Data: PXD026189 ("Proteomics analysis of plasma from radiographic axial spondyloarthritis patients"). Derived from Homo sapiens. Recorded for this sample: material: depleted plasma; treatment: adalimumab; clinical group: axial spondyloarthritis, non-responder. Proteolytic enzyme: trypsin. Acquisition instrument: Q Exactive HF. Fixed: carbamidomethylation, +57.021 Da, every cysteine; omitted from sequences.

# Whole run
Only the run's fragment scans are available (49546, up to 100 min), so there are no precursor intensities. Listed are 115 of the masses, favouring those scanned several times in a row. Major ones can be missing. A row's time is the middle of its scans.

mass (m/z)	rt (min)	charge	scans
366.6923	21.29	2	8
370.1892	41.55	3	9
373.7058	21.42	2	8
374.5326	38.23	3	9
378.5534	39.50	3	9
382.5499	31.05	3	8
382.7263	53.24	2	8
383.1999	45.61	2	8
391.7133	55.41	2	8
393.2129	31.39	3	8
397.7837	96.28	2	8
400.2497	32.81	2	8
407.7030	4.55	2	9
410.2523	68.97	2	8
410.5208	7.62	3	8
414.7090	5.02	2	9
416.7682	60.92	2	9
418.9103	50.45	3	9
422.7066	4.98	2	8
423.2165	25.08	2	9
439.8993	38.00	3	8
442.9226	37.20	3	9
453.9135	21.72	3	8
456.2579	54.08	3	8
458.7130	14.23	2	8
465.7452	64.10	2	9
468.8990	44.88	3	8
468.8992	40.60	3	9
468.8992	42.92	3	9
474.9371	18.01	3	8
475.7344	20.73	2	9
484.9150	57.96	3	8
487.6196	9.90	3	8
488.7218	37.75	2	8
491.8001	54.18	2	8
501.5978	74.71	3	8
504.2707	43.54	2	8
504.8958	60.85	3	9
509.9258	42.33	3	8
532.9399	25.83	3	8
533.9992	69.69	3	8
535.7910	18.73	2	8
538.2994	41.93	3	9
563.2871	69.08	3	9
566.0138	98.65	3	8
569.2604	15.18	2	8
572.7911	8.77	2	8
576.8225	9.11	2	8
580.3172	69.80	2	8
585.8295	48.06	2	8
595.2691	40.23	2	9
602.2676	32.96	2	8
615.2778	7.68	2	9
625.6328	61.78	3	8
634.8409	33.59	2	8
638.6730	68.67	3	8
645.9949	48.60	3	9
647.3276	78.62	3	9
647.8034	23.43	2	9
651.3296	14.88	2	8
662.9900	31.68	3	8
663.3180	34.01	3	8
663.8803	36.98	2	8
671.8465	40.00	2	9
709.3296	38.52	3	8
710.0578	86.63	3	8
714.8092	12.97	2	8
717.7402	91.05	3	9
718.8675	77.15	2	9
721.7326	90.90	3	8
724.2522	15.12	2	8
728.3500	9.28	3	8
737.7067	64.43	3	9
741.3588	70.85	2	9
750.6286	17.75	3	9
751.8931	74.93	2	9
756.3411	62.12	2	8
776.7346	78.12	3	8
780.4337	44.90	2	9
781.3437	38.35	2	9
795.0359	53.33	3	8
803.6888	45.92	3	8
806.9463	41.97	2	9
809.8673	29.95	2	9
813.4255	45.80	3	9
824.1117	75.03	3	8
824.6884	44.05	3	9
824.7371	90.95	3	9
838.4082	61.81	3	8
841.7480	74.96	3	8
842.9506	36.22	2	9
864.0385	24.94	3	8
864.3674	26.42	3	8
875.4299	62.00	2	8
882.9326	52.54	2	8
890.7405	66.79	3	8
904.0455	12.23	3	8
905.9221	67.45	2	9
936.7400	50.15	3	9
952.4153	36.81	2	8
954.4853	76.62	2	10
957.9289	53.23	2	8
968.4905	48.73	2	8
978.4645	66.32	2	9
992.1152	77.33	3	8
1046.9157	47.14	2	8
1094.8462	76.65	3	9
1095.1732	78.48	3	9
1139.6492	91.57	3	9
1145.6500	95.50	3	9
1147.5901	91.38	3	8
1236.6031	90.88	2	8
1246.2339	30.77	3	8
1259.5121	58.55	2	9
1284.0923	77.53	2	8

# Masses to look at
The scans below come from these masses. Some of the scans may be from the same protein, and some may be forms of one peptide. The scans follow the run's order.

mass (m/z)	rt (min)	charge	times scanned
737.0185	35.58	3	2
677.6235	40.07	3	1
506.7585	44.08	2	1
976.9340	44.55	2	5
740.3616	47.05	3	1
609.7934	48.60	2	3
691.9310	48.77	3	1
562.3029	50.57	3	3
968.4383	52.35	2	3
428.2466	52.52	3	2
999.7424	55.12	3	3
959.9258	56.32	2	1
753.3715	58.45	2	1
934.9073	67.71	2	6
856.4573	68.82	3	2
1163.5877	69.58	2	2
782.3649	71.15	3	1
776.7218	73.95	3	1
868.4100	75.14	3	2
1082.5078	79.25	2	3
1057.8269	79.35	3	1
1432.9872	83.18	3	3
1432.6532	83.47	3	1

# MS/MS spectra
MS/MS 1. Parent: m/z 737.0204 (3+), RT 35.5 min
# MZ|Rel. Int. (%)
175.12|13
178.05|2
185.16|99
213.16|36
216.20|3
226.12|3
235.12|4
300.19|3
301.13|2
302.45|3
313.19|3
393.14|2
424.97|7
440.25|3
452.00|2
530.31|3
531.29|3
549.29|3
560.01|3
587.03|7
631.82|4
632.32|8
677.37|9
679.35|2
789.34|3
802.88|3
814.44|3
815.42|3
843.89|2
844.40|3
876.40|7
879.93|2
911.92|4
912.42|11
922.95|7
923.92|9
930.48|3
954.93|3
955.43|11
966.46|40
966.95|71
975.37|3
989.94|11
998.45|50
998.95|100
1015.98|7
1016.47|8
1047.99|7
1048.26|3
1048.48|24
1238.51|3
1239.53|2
First choice: IVSSAM(+15.99)EPDREYHFGQ(+0.98)AVR
Assignment confidence: tentative
Lower-ranked matches: IVSSAM(+15.99)EPDR(+0.98)EYHFGQAVR, doubtful
The fragments leave the site open.
Peak labels for the first candidate:
- y1, 175.12
- a2, 185.16
- b2, 213.16
- b3, 300.19
- int. YH, 301.13
- b5-H2O, 440.25
- y5, 531.29
- y10(2+), 632.32
- y13(2+), 802.88
- y7, 815.42
- y14-CH4SO(2+), 844.40
- y14(2+), 876.40
- y15(2+), 911.92
- y16(2+), 955.43
- y17-CH4SO(2+), 966.95
- y17-H2O(2+), 989.94
- y17(2+), 998.95
- y18(2+), 1048.48

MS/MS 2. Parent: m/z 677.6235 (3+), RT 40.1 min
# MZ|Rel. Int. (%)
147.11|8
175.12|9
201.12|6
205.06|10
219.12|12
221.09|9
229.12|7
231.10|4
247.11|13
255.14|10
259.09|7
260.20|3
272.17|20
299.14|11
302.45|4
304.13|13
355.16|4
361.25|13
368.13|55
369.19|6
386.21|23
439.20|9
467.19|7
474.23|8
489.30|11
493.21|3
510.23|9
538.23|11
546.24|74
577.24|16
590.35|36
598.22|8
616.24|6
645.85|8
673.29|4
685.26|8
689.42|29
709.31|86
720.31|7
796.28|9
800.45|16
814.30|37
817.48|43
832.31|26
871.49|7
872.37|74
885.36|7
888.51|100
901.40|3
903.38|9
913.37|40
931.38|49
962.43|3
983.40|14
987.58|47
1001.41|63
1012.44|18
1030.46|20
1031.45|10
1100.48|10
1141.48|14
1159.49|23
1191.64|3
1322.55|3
First choice: EEYGHSEVVEYYCNPR
Assignment confidence: confident
Lower-ranked matches: -
Peak labels:
- y1, 175.12
- int. EV-CO, 201.12
- int. YG, 221.09
- int. EV, 229.12
- a2, 231.10
- y2-NH3, 255.14
- b2, 259.09
- y2, 272.17
- y5(2+), 355.16
- y3-NH3, 369.19
- y3, 386.21
- y4, 546.24
- b5-H2O, 598.22
- b5, 616.24
- b6-H2O, 685.26
- y5, 709.31
- b7-H2O, 814.30
- b7, 832.31
- y6, 872.37
- a8, 903.38
- b8-H2O, 913.37
- b8, 931.38
- y7-H2O, 983.40
- y7, 1001.41
- b9-H2O, 1012.44
- y8, 1100.48
- b10-H2O, 1141.48
- b10, 1159.49
- b11, 1322.55

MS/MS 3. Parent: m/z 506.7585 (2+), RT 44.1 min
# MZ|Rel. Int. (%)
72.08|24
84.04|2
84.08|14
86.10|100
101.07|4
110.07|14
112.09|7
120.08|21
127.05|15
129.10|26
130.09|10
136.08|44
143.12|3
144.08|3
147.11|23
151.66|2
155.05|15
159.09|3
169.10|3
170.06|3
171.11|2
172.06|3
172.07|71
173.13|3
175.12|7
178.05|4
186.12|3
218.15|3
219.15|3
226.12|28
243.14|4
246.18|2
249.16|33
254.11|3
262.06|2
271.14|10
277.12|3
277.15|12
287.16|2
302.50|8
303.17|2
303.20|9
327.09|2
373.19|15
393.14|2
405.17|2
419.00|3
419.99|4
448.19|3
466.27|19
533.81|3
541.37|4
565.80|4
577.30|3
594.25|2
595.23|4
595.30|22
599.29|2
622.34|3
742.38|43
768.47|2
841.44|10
First choice: GNVFEYGVK
Assignment confidence: confident
Lower-ranked matches: -
Peak labels:
- immonium V, 72.08
- immonium E-H2O, 84.04
- immonium K-NH3, 84.08
- immonium F, 120.08
- y1-H2O, 129.10
- y1-NH3, 130.09
- immonium Y, 136.08
- a2, 144.08
- y1, 147.11
- b2-NH3, 155.05
- b2, 172.07
- a3, 243.14
- y2, 246.18
- b3-NH3, 254.11
- b3, 271.14
- int. FE, 277.12
- y3, 303.20
- y4, 466.27
- y5-H2O, 577.30
- y5, 595.30
- y6, 742.38
- y7, 841.44

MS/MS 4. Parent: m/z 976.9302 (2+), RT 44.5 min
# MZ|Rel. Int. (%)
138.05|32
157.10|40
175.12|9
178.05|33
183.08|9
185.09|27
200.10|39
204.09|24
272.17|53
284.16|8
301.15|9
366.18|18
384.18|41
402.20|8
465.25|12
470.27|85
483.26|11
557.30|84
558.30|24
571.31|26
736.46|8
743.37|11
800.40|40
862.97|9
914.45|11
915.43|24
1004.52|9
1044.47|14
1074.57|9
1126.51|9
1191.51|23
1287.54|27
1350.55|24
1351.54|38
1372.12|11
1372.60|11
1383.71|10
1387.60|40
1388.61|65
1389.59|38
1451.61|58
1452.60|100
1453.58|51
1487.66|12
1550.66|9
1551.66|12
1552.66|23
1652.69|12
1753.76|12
First choice: AQTTVTCM(+15.99)EN(+0.98)GWSPTPR
Assignment confidence: confident
Lower-ranked matches: -
Peak labels:
- int. SP-CO, 157.10
- y1, 175.12
- b2-NH3, 183.08
- int. SP, 185.09
- b2, 200.10
- y2, 272.17
- b3, 301.15
- b4-H2O, 384.18
- b4, 402.20
- y4, 470.27
- b5-H2O, 483.26
- y5, 557.30
- y7, 800.40
- y8, 915.43
- y9, 1044.47
- y10, 1191.51
- y11-CH4SO, 1287.54
- y11, 1351.54
- y12, 1452.60
- y13-CH4SO, 1487.66
- y13, 1551.66
- y14, 1652.69
- y15, 1753.76

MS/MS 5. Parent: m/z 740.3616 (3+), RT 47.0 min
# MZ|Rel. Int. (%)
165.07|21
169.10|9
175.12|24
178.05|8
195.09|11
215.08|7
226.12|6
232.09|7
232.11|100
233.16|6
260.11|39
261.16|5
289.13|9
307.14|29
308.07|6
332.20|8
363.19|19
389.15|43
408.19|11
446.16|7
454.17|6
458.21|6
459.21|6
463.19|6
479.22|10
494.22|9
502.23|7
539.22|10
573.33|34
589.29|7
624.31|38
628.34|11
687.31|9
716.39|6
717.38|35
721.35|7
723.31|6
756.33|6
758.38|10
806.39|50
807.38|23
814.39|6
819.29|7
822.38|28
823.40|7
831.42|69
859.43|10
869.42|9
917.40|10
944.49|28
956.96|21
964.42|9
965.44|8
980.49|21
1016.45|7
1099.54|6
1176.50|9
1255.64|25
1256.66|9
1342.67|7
First choice: CVEISCKSPDVINGSPISQ(+0.98)K
Assignment confidence: fairly confident
Lower-ranked matches: -
Peak labels:
- a2, 232.11
- b2, 260.11
- int. CK, 289.13
- y3, 363.19
- b3, 389.15
- b4, 502.23
- y5, 573.33
- y12(2+), 628.34
- y7, 717.38
- y15-NH3(2+), 807.38
- y8-NH3, 814.39
- y8, 831.42
- y16(2+), 859.43
- y9, 944.49
- b8, 964.42
- y18(2+), 980.49
- b10, 1176.50
- y12, 1255.64
- y13, 1342.67

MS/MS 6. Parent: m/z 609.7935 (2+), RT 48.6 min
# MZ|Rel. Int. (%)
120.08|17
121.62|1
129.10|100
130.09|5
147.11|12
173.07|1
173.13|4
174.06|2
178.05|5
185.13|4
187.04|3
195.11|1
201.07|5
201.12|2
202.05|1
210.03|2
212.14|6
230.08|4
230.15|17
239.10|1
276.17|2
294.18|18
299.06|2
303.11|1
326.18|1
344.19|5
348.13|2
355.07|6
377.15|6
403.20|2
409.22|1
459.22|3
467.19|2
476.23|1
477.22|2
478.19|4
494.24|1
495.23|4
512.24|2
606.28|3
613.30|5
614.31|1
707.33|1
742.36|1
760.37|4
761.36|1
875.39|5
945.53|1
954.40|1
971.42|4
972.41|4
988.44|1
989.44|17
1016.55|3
First choice: TKNDFTW(+31.99)FK
Assignment confidence: fairly confident
Lower-ranked matches: -
Peak labels:
- immonium F, 120.08
- y1-H2O, 129.10
- y1-NH3, 130.09
- y1, 147.11
- b2-H2O, 212.14
- int. ND, 230.08
- b2, 230.15
- y2-H2O, 276.17
- y2, 294.18
- b3-H2O, 326.18
- b3, 344.19
- int. NDF, 377.15
- b4, 459.22
- int. FTW(+31.99), 467.19
- int. NDFT, 478.19
- y3-H2O, 494.24
- y7(2+), 495.23
- y3, 512.24
- b5, 606.28
- y4, 613.30
- b6, 707.33
- y5-H2O, 742.36
- y5, 760.37
- y6, 875.39
- y7-H2O, 971.42
- y7-NH3, 972.41
- y7, 989.44

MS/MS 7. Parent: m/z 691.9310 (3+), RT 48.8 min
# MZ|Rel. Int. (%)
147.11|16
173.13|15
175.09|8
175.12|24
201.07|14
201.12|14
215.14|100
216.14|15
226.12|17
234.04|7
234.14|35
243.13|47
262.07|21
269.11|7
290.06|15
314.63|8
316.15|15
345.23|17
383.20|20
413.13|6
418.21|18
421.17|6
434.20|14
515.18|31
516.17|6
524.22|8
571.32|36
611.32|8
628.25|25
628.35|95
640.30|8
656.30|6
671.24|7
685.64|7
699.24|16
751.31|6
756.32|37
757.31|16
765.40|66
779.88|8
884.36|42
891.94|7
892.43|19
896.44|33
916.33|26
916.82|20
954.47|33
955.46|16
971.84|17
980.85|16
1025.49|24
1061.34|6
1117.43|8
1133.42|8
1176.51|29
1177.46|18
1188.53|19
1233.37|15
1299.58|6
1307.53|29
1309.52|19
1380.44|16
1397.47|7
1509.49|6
First choice: IEGDEEMHCSDDGFW(+31.99)SK
Assignment confidence: tentative
Lower-ranked matches: -
Peak labels:
- y1, 147.11
- a2, 215.14
- y2-H2O, 216.14
- y2, 234.14
- b2, 243.13
- y3-H2O, 434.20
- y5, 656.30
- y15(2+), 916.33
- y16-H2O(2+), 971.84
- y16(2+), 980.85
- y9, 1133.42

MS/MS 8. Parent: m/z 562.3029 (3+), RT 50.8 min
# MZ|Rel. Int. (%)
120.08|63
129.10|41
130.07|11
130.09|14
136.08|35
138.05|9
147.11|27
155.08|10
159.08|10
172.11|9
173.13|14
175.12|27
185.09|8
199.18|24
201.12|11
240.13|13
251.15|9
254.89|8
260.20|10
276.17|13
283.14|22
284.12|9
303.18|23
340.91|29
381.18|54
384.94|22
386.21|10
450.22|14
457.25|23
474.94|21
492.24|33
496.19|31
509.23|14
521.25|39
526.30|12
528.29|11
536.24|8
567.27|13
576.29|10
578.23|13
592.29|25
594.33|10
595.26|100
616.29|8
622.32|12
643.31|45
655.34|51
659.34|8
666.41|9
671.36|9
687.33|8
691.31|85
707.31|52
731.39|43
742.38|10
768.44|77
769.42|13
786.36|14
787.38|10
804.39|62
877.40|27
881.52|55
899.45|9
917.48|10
First choice: CKSSN(+0.98)LIILEEHLK
Assignment confidence: fairly confident
Lower-ranked matches: -
Peak labels:
- y1-H2O, 129.10
- y1-NH3, 130.09
- y1, 147.11
- y2, 260.20
- int. LEEH, 509.23
- y4, 526.30
- b5, 578.23
- y5, 655.34
- b6, 691.31
- y6, 768.44
- b7-NH3, 787.38
- b7, 804.39
- y7, 881.52
- b8, 917.48

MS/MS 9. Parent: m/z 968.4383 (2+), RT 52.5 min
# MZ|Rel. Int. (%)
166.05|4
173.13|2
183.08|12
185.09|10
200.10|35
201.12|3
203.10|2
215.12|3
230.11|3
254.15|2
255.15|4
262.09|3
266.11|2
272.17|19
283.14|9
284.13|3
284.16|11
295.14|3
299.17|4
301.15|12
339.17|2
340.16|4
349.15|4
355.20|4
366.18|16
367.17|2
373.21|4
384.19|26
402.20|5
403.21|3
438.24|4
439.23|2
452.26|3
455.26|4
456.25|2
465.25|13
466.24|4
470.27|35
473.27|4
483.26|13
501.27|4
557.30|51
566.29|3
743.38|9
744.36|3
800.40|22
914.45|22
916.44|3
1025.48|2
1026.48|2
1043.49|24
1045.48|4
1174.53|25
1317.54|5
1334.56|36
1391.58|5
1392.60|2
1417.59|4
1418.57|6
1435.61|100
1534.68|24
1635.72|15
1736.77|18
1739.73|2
Against scan 4, the neutral mass is about 16.98 Da lighter. Shared peaks include scan 4's b2, b3, b4, y2, y4, y5 and y7. Shifted by that mass: that scan's y10 to 1174.53, y11 to 1334.56, y12 to 1435.61, y13 to 1534.68, y14 to 1635.72.
First choice: AQTTVTCMENGWSPTPR
Assignment confidence: confident
Lower-ranked matches: -
Peak labels:
- int. TV-CO, 173.13
- b2-NH3, 183.08
- int. SP, 185.09
- b2, 200.10
- int. TV, 201.12
- int. TT, 203.10
- int. QT, 230.11
- y2-NH3, 255.15
- int. TC, 262.09
- y2, 272.17
- b3-H2O, 283.14
- b3-NH3, 284.13
- b3, 301.15
- b4-H2O, 384.19
- b4, 402.20
- y4-H2O, 452.26
- y4, 470.27
- a5, 473.27
- b5-H2O, 483.26
- b5, 501.27
- y5, 557.30
- y6, 743.38
- y7, 800.40
- y8, 914.45
- y9-H2O, 1025.48
- y9-H2O M+1, 1026.48
- y9, 1043.49
- y10, 1174.53
- y11-NH3, 1317.54
- y11, 1334.56
- y12-H2O, 1417.59
- y12-NH3, 1418.57
- y12, 1435.61
- y13, 1534.68
- y14, 1635.72
- y15, 1736.77

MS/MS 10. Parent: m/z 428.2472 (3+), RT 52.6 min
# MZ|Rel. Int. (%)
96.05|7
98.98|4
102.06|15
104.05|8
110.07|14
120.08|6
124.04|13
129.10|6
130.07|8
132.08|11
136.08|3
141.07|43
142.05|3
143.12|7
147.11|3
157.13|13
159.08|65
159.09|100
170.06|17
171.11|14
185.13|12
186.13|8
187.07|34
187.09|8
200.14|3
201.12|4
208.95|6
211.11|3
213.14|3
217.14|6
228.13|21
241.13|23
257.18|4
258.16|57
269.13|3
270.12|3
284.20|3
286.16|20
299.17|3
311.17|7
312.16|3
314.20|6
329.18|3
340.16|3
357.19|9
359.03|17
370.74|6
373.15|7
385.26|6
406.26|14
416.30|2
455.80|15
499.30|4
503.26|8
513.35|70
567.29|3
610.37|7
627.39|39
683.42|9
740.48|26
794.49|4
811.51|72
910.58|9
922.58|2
First choice: GEWVALNPLRK
Assignment confidence: confident
Lower-ranked matches: -
Peak labels:
- immonium E, 102.06
- y1-H2O, 129.10
- int. VA-CO, 143.12
- y1, 147.11
- int. AL-CO, 157.13
- a2, 159.08
- immonium W, 159.09
- int. VA, 171.11
- int. AL, 185.13
- b2, 187.07
- y3-NH3(2+), 200.14
- int. LN, 228.13
- y4(2+), 257.18
- int. WV-CO, 258.16
- int. VAL, 284.20
- int. WV, 286.16
- int. ALN, 299.17
- y5(2+), 314.20
- int. WVA, 357.19
- y6(2+), 370.74
- b3, 373.15
- y7(2+), 406.26
- y3, 416.30
- y8(2+), 455.80
- y4, 513.35
- y5-NH3, 610.37
- y5, 627.39
- y6, 740.48
- y7-NH3, 794.49
- y7, 811.51
- y8, 910.58

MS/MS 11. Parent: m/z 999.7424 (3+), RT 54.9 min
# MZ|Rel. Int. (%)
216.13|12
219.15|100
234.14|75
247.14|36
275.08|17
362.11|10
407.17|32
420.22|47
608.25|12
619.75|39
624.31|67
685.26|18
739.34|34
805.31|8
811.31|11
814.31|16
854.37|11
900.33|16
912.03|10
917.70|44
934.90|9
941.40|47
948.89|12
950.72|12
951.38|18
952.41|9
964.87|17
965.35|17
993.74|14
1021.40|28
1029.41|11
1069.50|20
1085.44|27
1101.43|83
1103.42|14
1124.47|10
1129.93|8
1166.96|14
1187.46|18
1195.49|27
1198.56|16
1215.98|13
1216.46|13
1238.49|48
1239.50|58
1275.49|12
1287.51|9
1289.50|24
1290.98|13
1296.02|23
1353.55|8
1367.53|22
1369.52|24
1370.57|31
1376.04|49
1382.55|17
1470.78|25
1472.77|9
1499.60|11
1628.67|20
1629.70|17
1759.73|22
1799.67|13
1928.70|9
First choice: FVCNSGYKIEGDEEMHCSDDGFWSK
Assignment confidence: confident
Lower-ranked matches: -
Peak labels:
- y2-H2O, 216.13
- a2, 219.15
- y2, 234.14
- b2, 247.14
- int. CN, 275.08
- int. CNS, 362.11
- b3, 407.17
- y3, 420.22
- b5, 608.25
- y10(2+), 619.75
- y5, 624.31
- y11(2+), 685.26
- y6, 739.34
- y13-H2O(2+), 805.31
- b7-NH3, 811.31
- y13(2+), 814.31
- y7, 854.37
- y15(2+), 900.33
- y23(3+), 917.70
- y8, 941.40
- b16(2+), 948.89
- y24(3+), 950.72
- y16(2+), 964.87
- precursor-H2O(3+), 993.74
- y17(2+), 1021.40
- b9, 1069.50
- y18(2+), 1085.44
- y9, 1101.43
- b19(2+), 1129.93
- y19(2+), 1166.96
- b20(2+), 1187.46
- y20(2+), 1195.49
- b10, 1198.56
- b21(2+), 1215.98
- y10, 1238.49
- y10 M+1, 1239.50
- y22-NH3(2+), 1287.51
- b22(2+), 1289.50
- y22(2+), 1296.02
- y23-NH3(2+), 1367.53
- y11, 1369.52
- y23(2+), 1376.04
- b23(2+), 1382.55
- b14, 1628.67
- b15, 1759.73
- y15, 1799.67
- y16, 1928.70

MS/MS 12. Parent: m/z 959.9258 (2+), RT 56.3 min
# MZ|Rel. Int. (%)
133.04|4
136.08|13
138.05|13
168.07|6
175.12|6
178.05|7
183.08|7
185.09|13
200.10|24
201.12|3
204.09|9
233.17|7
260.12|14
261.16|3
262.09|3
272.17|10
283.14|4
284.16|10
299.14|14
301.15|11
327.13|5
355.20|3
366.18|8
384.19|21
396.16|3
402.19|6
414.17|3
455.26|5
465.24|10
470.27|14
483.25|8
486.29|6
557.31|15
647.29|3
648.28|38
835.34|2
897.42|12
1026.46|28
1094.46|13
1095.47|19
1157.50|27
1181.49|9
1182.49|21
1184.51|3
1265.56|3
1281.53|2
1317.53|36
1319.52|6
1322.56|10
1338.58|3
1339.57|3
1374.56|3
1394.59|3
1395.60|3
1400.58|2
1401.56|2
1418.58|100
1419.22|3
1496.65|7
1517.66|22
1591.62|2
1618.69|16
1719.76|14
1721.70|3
Against scan 9, the neutral mass is about 17.03 Da lighter. Shared peaks include that scan's b2, b3, b4, y2, y4 and y5. Shifted by that mass: scan 9's y8 to 897.42, y9 to 1026.46, y10 to 1157.50, y11 to 1317.53, y12 to 1418.58.
First choice: AQTTVTCMEN(-17.03)GWSPTPR
Assignment confidence: leaning
Lower-ranked matches: -
Peak labels:
- immonium C(cam), 133.04
- y1, 175.12
- b2-NH3, 183.08
- int. SP, 185.09
- b2, 200.10
- int. TV, 201.12
- int. TC, 262.09
- y2, 272.17
- b3-H2O, 283.14
- b3, 301.15
- b4-H2O, 384.19
- b4, 402.19
- y4, 470.27
- b5-H2O, 483.25
- y5, 557.31
- y8, 897.42
- y9, 1026.46
- y10, 1157.50
- y11, 1317.53
- y12-H2O, 1400.58
- y12-NH3, 1401.56
- y12, 1418.58
- y13, 1517.66
- y14, 1618.69
- y15, 1719.76

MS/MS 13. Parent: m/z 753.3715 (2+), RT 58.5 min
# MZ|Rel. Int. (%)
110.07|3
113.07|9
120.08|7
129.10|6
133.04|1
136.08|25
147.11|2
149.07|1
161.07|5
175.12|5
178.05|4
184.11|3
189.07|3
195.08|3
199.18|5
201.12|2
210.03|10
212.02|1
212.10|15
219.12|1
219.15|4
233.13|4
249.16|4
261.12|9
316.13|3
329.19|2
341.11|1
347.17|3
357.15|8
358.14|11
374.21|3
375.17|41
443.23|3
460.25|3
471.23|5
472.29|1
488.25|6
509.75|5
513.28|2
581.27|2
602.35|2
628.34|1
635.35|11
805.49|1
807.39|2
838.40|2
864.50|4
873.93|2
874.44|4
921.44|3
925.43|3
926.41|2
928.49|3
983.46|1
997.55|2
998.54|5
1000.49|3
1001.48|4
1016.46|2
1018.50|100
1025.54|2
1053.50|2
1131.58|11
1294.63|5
First choice: NPYIPNGDYSPLR
Assignment confidence: confident
Lower-ranked matches: -
Peak labels:
- immonium Y, 136.08
- y1, 175.12
- a2, 184.11
- b2-NH3, 195.08
- b2, 212.10
- int. PY-CO, 233.13
- int. PY, 261.12
- a3, 347.17
- b3-H2O, 357.15
- b3-NH3, 358.14
- int. PYI, 374.21
- b3, 375.17
- a4, 460.25
- b4-NH3, 471.23
- y4, 472.29
- b4, 488.25
- y9(2+), 509.75
- y5, 635.35
- y8, 921.44
- y9-NH3, 1001.48
- y9, 1018.50
- y10, 1131.58
- y11, 1294.63

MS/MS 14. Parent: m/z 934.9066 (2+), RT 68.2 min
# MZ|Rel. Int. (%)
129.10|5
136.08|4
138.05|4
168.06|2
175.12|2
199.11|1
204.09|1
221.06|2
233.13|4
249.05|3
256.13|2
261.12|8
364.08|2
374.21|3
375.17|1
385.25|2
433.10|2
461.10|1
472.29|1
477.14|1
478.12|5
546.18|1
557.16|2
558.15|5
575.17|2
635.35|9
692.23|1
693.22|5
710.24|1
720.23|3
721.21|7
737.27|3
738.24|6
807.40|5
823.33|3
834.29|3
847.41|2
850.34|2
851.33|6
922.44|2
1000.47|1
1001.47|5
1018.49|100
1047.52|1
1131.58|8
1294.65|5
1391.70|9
First choice: no reliable match

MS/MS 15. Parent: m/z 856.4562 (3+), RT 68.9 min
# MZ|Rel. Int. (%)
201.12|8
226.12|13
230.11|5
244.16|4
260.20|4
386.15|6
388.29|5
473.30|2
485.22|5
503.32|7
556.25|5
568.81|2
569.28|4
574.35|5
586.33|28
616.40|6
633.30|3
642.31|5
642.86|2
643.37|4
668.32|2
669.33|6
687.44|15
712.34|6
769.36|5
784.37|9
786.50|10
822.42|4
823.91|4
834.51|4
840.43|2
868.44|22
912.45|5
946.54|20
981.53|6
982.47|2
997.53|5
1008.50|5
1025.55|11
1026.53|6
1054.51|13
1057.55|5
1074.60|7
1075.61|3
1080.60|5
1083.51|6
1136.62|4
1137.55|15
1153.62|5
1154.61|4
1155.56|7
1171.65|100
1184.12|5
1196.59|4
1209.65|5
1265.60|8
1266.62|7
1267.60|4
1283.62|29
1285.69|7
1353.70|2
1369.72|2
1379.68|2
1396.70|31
First choice: SITCIHGVWTQLPQCVAIDKLK
Assignment confidence: confident
Lower-ranked matches: -
Peak labels:
- b2, 201.12
- int. PQ, 226.12
- int. TQ, 230.11
- y2, 260.20
- int. PQC, 386.15
- y3, 388.29
- int. PQCV, 485.22
- y4, 503.32
- int. PQCVA, 556.25
- b10-H2O(2+), 569.28
- y10(2+), 586.33
- y5, 616.40
- b11-H2O(2+), 633.30
- b11(2+), 642.31
- y11(2+), 642.86
- y6, 687.44
- b6, 712.34
- b7, 769.36
- y7, 786.50
- a8, 840.43
- b8, 868.44
- y8, 946.54
- b9, 1054.51
- y9, 1074.60
- b10-H2O, 1137.55
- y10-NH3, 1154.61
- b10, 1155.56
- y10, 1171.65
- y20(2+), 1184.12
- b11-H2O, 1265.60
- b11, 1283.62
- b12-NH3, 1379.68
- b12, 1396.70

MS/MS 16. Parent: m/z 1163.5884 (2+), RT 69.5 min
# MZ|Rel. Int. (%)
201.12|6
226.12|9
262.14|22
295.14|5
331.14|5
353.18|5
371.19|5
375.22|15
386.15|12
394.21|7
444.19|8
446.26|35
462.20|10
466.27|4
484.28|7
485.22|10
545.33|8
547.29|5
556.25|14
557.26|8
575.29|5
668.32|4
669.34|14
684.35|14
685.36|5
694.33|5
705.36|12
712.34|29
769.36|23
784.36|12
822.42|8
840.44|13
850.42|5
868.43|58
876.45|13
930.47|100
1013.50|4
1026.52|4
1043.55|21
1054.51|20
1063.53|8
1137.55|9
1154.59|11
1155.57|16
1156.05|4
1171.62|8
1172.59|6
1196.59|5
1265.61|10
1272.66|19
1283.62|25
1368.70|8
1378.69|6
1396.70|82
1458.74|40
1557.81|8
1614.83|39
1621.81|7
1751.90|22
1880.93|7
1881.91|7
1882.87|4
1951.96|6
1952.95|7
Against scan 15, the neutral mass is about 241.18 Da lighter. Recurring here: that scan's b2, b6, b7, b8, b9, b11 and b12. Moved by the same mass: that scan's y4 to 262.14 (y2 here), y5 to 375.22 (y3 here), y6 to 446.26 (y4 here), y7 to 545.33 (y5 here), y8 to 705.36 (y6 here).
First choice: SITCIHGVWTQLPQCVAIDK
Assignment confidence: confident
Lower-ranked matches: -
Peak labels:
- b2, 201.12
- int. PQ, 226.12
- y2, 262.14
- int. CVA, 331.14
- y3, 375.22
- int. PQC, 386.15
- b4-H2O, 444.19
- y4, 446.26
- b4, 462.20
- int. PQCV, 485.22
- y5, 545.33
- int. PQCVA, 556.25
- b5, 575.29
- int. PQCVAI, 669.34
- a6, 684.35
- b6-H2O, 694.33
- y6, 705.36
- b6, 712.34
- b7, 769.36
- a8, 840.44
- b8-H2O, 850.42
- b8, 868.43
- y15(2+), 876.45
- y8, 930.47
- y9-NH3, 1026.52
- y9, 1043.55
- b9, 1054.51
- y18(2+), 1063.53
- b10-H2O, 1137.55
- precursor-H2O(2+), 1154.59
- y10, 1171.62
- b11-H2O, 1265.61
- y11, 1272.66
- b11, 1283.62
- a12, 1368.70
- b12-H2O, 1378.69
- b12, 1396.70
- y12, 1458.74
- y13, 1557.81
- y14, 1614.83
- b14, 1621.81
- y15, 1751.90
- b17, 1951.96
- b17 M+1, 1952.95

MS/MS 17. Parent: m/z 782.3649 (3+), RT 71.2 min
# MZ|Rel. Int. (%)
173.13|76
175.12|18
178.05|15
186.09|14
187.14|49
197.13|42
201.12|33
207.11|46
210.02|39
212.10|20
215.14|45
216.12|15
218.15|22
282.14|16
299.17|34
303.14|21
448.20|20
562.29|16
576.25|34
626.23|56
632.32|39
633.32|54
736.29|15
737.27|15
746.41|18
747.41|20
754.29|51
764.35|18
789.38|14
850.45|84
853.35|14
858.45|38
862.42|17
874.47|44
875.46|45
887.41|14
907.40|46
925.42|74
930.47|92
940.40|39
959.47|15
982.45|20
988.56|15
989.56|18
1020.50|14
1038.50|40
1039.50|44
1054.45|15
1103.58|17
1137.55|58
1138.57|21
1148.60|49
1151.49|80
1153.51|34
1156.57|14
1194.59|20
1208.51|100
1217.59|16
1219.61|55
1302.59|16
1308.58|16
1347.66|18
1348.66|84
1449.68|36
First choice: FSCKPGFTIVGPNSVQCYHF
Assignment confidence: confident
Lower-ranked matches: -
Peak labels:
- a2, 207.11
- y2, 303.14
- y9(2+), 576.25
- y4, 626.23
- y5-NH3, 737.27
- y5, 754.29
- b8, 925.42
- y7, 940.40
- b9-H2O, 1020.50
- b9, 1038.50
- b9 M+1, 1039.50
- y8, 1054.45
- y9, 1151.49
- b11, 1194.59
- y10, 1208.51

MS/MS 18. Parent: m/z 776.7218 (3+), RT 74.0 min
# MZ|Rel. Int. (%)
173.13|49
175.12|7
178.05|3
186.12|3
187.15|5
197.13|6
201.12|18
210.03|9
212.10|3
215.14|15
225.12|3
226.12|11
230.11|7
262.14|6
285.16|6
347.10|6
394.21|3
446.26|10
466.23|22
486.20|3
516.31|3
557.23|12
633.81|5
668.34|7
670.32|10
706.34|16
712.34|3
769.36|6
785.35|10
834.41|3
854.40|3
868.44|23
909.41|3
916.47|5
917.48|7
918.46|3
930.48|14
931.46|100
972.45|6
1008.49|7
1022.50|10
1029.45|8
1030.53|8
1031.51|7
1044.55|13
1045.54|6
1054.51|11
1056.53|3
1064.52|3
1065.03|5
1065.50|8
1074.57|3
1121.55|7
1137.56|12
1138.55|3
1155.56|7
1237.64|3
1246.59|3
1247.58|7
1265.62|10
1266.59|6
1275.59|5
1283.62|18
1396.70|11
First choice: SITCIHGVWTQLPQ(+0.98)CVAIDK selected as M+1
Assignment confidence: fairly confident
Lower-ranked matches: -
Peak labels:
- a2, 173.13
- int. IT-CO, 187.15
- int. IT-H2O, 197.13
- b2, 201.12
- int. TQ-H2O, 212.10
- int. IT, 215.14
- int. TQ, 230.11
- y2, 262.14
- y4, 446.26
- y8(2+), 466.23
- int. PQ(+0.98)CV, 486.20
- b11-NH3(2+), 633.81
- int. PQ(+0.98)CVAI, 670.32
- b6, 712.34
- b7, 769.36
- y7, 834.41
- b8, 868.44
- y8, 931.46
- y9, 1044.55
- b9, 1054.51
- b10-H2O, 1137.56
- b10, 1155.56
- b11-H2O, 1265.62
- b11-NH3, 1266.59
- b11, 1283.62
- b12, 1396.70

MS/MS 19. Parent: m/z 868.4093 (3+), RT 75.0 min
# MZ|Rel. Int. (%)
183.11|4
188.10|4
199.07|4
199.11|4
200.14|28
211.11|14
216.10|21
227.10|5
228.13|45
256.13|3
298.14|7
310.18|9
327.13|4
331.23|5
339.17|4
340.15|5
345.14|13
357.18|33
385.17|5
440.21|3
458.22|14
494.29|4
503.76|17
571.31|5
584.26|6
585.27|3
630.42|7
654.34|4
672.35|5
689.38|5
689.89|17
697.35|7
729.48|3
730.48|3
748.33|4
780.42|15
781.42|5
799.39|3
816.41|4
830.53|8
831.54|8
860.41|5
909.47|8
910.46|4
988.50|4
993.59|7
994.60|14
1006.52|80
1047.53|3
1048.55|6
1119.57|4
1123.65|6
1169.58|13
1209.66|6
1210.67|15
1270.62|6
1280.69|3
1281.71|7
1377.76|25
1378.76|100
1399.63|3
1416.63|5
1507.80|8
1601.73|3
First choice: NTEILTGSWSDQ(+0.98)TYPEGTQAIYK
Assignment confidence: fairly confident
Lower-ranked matches: -
Peak labels:
- a2, 188.10
- b2-NH3, 199.07
- b2, 216.10
- y2, 310.18
- b3-H2O, 327.13
- b3, 345.14
- int. PEGT, 385.17
- b4-H2O, 440.21
- b4, 458.22
- y4, 494.29
- y9(2+), 503.76
- b5, 571.31
- int. PEGTQA, 584.26
- b6-H2O, 654.34
- b6, 672.35
- y7, 780.42
- b8-NH3, 799.39
- b8, 816.41
- y8, 909.47
- y9-H2O, 988.50
- y9, 1006.52
- y10, 1169.58
- y11, 1270.62
- b13-H2O, 1416.63
- y14, 1601.73

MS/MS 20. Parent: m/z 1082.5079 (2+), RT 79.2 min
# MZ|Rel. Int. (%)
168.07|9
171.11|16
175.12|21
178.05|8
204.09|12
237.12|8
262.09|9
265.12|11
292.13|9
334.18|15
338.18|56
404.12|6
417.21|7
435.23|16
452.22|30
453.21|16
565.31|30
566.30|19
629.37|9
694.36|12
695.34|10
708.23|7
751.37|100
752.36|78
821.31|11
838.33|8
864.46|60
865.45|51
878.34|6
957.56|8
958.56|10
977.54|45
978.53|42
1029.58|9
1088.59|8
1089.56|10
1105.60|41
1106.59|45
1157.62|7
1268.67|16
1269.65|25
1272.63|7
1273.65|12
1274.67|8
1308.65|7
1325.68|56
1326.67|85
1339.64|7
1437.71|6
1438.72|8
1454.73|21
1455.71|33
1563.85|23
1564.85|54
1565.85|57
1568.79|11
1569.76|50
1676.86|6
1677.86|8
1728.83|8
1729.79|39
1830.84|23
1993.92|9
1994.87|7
First choice: AVYTCNEGYQ(+0.98)LLGEINYR
Assignment confidence: leaning
Lower-ranked matches: AVYTCN(+0.98)EGYQLLGEINYR, doubtful; AVYTCNEGYQLLGEIN(+0.98)YR, doubtful
The fragments leave the site open.
Peak labels for the first candidate:
- b2, 171.11
- y1, 175.12
- int. YT-CO, 237.12
- int. TC, 262.09
- int. YT, 265.12
- b3, 334.18
- y2, 338.18
- int. CNE, 404.12
- b4-H2O, 417.21
- b4, 435.23
- y3, 452.22
- y4, 565.31
- y5, 694.36
- y6, 751.37
- b7-NH3, 821.31
- b7, 838.33
- y7, 864.46
- b8-NH3, 878.34
- y8, 977.54
- y9-H2O, 1088.59
- y9-NH3, 1089.56
- y9, 1106.59
- y10, 1269.65
- y11-H2O, 1308.65
- y11, 1326.67
- y12-H2O, 1437.71
- y12-H2O M+1, 1438.72
- y12, 1455.71
- y13, 1569.76
- y14, 1729.79
- y15, 1830.84
- y16, 1993.92

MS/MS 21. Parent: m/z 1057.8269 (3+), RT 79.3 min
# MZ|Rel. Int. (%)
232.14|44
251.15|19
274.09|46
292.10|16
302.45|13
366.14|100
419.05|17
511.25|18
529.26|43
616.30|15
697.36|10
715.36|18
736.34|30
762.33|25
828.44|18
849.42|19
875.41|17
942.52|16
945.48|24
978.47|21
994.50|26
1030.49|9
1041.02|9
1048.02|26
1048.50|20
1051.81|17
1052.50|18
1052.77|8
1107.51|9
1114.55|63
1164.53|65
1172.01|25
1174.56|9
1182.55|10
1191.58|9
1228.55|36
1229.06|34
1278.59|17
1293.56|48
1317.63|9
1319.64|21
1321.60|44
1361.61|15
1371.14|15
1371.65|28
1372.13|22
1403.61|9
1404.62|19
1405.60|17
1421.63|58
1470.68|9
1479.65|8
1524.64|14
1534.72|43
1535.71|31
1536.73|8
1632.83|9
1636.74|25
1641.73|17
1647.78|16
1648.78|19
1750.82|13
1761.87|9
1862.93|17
First choice: DGEKVSVLCQEN(+0.98)YLIQEGEEITCKDGR selected as M+1
Assignment confidence: tentative
Lower-ranked matches: DGEKVSVLCQ(+0.98)ENYLIQEGEEITCKDGR selected as M+1, doubtful
Peak labels for the first candidate:
- y2, 232.14
- b5-H2O, 511.25
- b5, 529.26
- b6, 616.30
- b7-H2O, 697.36
- b7, 715.36
- y6, 736.34
- b13(2+), 762.33
- b8, 828.44
- y7, 849.42
- b15(2+), 875.41
- y8, 978.47
- precursor-NH3(3+), 1051.81
- y9, 1107.51
- y10, 1164.53
- y19(2+), 1172.01
- y20(2+), 1228.55
- y11, 1293.56
- y22(2+), 1321.60
- y23(2+), 1371.14
- y23(2+) M+1, 1371.65
- y12-H2O, 1403.61
- y12-NH3, 1404.62
- y12, 1421.63
- y13, 1534.72
- b14, 1636.74
- y14, 1647.78
- y14 M+1, 1648.78

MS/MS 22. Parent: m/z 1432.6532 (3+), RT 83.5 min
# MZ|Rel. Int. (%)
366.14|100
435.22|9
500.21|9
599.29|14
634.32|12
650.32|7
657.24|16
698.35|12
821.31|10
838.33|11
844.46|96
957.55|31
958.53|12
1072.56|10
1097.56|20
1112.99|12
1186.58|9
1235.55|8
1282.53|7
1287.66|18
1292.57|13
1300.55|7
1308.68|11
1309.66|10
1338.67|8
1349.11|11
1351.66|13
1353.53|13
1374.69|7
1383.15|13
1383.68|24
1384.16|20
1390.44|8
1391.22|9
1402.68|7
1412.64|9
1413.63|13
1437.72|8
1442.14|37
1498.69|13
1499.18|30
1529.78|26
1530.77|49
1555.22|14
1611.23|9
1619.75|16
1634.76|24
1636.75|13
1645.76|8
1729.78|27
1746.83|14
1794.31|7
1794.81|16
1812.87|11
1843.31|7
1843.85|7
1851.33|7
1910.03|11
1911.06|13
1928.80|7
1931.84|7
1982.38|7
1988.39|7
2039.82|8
First choice: AVYTCNEGYQ(+0.98)LLGEINYRECDTDGWTNDIPICEVVK
Assignment confidence: confident
Lower-ranked matches: -
Peak labels:
- b4, 435.22
- int. PICE, 500.21
- y5, 634.32
- int. PICEVV, 698.35
- b7-NH3, 821.31
- b7, 838.33
- y7, 844.46
- y8, 957.55
- y9, 1072.56
- y20(2+), 1235.55
- b11-H2O, 1282.53
- y11, 1287.66
- y21(2+), 1292.57
- b11, 1300.55
- y22(2+), 1349.11
- b12, 1413.63
- y24(2+), 1442.14
- y25(2+), 1498.69
- y25(2+) M+1, 1499.18
- y13, 1530.77
- y26(2+), 1555.22
- y27-NH3(2+), 1611.23
- y27(2+), 1619.75
- y14, 1645.76
- y29(2+), 1729.78
- y15, 1746.83
- y30(2+), 1794.31
- y30(2+) M+1, 1794.81
- y16-H2O, 1843.85
- y31(2+), 1851.33

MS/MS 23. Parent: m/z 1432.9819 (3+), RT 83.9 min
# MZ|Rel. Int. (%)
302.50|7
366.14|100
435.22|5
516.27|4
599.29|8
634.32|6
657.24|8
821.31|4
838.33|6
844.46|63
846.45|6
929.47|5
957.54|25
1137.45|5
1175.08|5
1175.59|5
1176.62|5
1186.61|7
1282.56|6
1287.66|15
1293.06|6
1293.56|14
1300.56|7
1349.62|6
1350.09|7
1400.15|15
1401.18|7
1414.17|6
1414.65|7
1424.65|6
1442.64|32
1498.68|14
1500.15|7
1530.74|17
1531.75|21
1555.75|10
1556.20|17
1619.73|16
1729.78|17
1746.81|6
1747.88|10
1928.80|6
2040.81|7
First choice: AVYTCNEGYQLLGEIN(+0.98)YRECDTDGWTNDIPICEVVK selected as M+1
Assignment confidence: fairly confident
Lower-ranked matches: AVYTCN(+0.98)EGYQLLGEIN(+0.98)YRECDTDGWTNDIPICEVVK, doubtful
The extra dalton could be deamidation or an isotope peak.
Peak labels for the first candidate:
- b4, 435.22
- int. PICEV, 599.29
- y5, 634.32
- b7-NH3, 821.31
- b7, 838.33
- y7, 844.46
- y8, 957.54
- y10, 1186.61
- b11-NH3, 1282.56
- y11, 1287.66
- y21(2+), 1293.06
- y21(2+) M+1, 1293.56
- y22(2+), 1349.62
- y24(2+), 1442.64
- y13, 1530.74
- y13 M+1, 1531.75
- y26(2+), 1555.75
- y27(2+), 1619.73
- y29(2+), 1729.78
- y15, 1746.81

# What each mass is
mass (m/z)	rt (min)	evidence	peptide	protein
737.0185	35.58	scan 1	IVSSAM(+15.99)EPDREYHFGQ(+0.98)AVR (uncertain)	CFH, if the peptide is right
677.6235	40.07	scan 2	EEYGHSEVVEYYCNPR	CFH
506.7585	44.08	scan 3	GNVFEYGVK	CFH
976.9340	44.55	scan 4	AQTTVTCM(+15.99)EN(+0.98)GWSPTPR	CFH
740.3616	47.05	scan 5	CVEISCKSPDVINGSPISQ(+0.98)K	CFH
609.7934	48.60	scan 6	TKNDFTW(+31.99)FK	CFH
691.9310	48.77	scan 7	IEGDEEMHCSDDGFW(+31.99)SK (only a guess)	CFH, if the peptide is right
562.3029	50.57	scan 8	CKSSN(+0.98)LIILEEHLK	CFH
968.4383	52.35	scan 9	AQTTVTCMENGWSPTPR	CFH
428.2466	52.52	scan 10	GEWVALNPLRK	CFH
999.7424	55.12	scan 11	FVCNSGYKIEGDEEMHCSDDGFWSK	CFH
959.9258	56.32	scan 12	AQTTVTCMEN(-17.03)GWSPTPR (uncertain)	CFH, if the peptide is right
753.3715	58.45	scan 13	NPYIPNGDYSPLR	CFH
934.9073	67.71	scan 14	no label	-
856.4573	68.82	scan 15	SITCIHGVWTQLPQCVAIDKLK	CFH
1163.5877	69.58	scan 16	SITCIHGVWTQLPQCVAIDK	CFH
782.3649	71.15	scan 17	FSCKPGFTIVGPNSVQCYHF	CFH
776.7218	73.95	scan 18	SITCIHGVWTQLPQ(+0.98)CVAIDK selected as M+1	CFH
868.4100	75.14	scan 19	NTEILTGSWSDQ(+0.98)TYPEGTQAIYK	CFH
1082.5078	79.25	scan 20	AVYTCNEGYQ(+0.98)LLGEINYR (site uncertain)	CFH
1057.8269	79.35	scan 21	DGEKVSVLCQEN(+0.98)YLIQEGEEITCKDGR selected as M+1 (uncertain)	CFH
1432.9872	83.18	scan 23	AVYTCNEGYQLLGEIN(+0.98)YRECDTDGWTNDIPICEVVK selected as M+1	CFH
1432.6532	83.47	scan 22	AVYTCNEGYQ(+0.98)LLGEINYRECDTDGWTNDIPICEVVK	CFH

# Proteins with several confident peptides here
- Scans 2, 3, 4, 5, 6, 8, 9, 10, 11, 13, 15, 16, 17, 18, 19, 20, 21, 22 and 23: 16 peptides of Complement factor H (CFH, P08603). These scans cover residues 29-51, 69-79, 101-145, 176-200, 205-224, 269-281, 425-441, 519-527, 595-614, 647-662, 730-751, 753-766 and 831-857 of its 1231 residues. Scans 1, 7 and 12 may belong here too.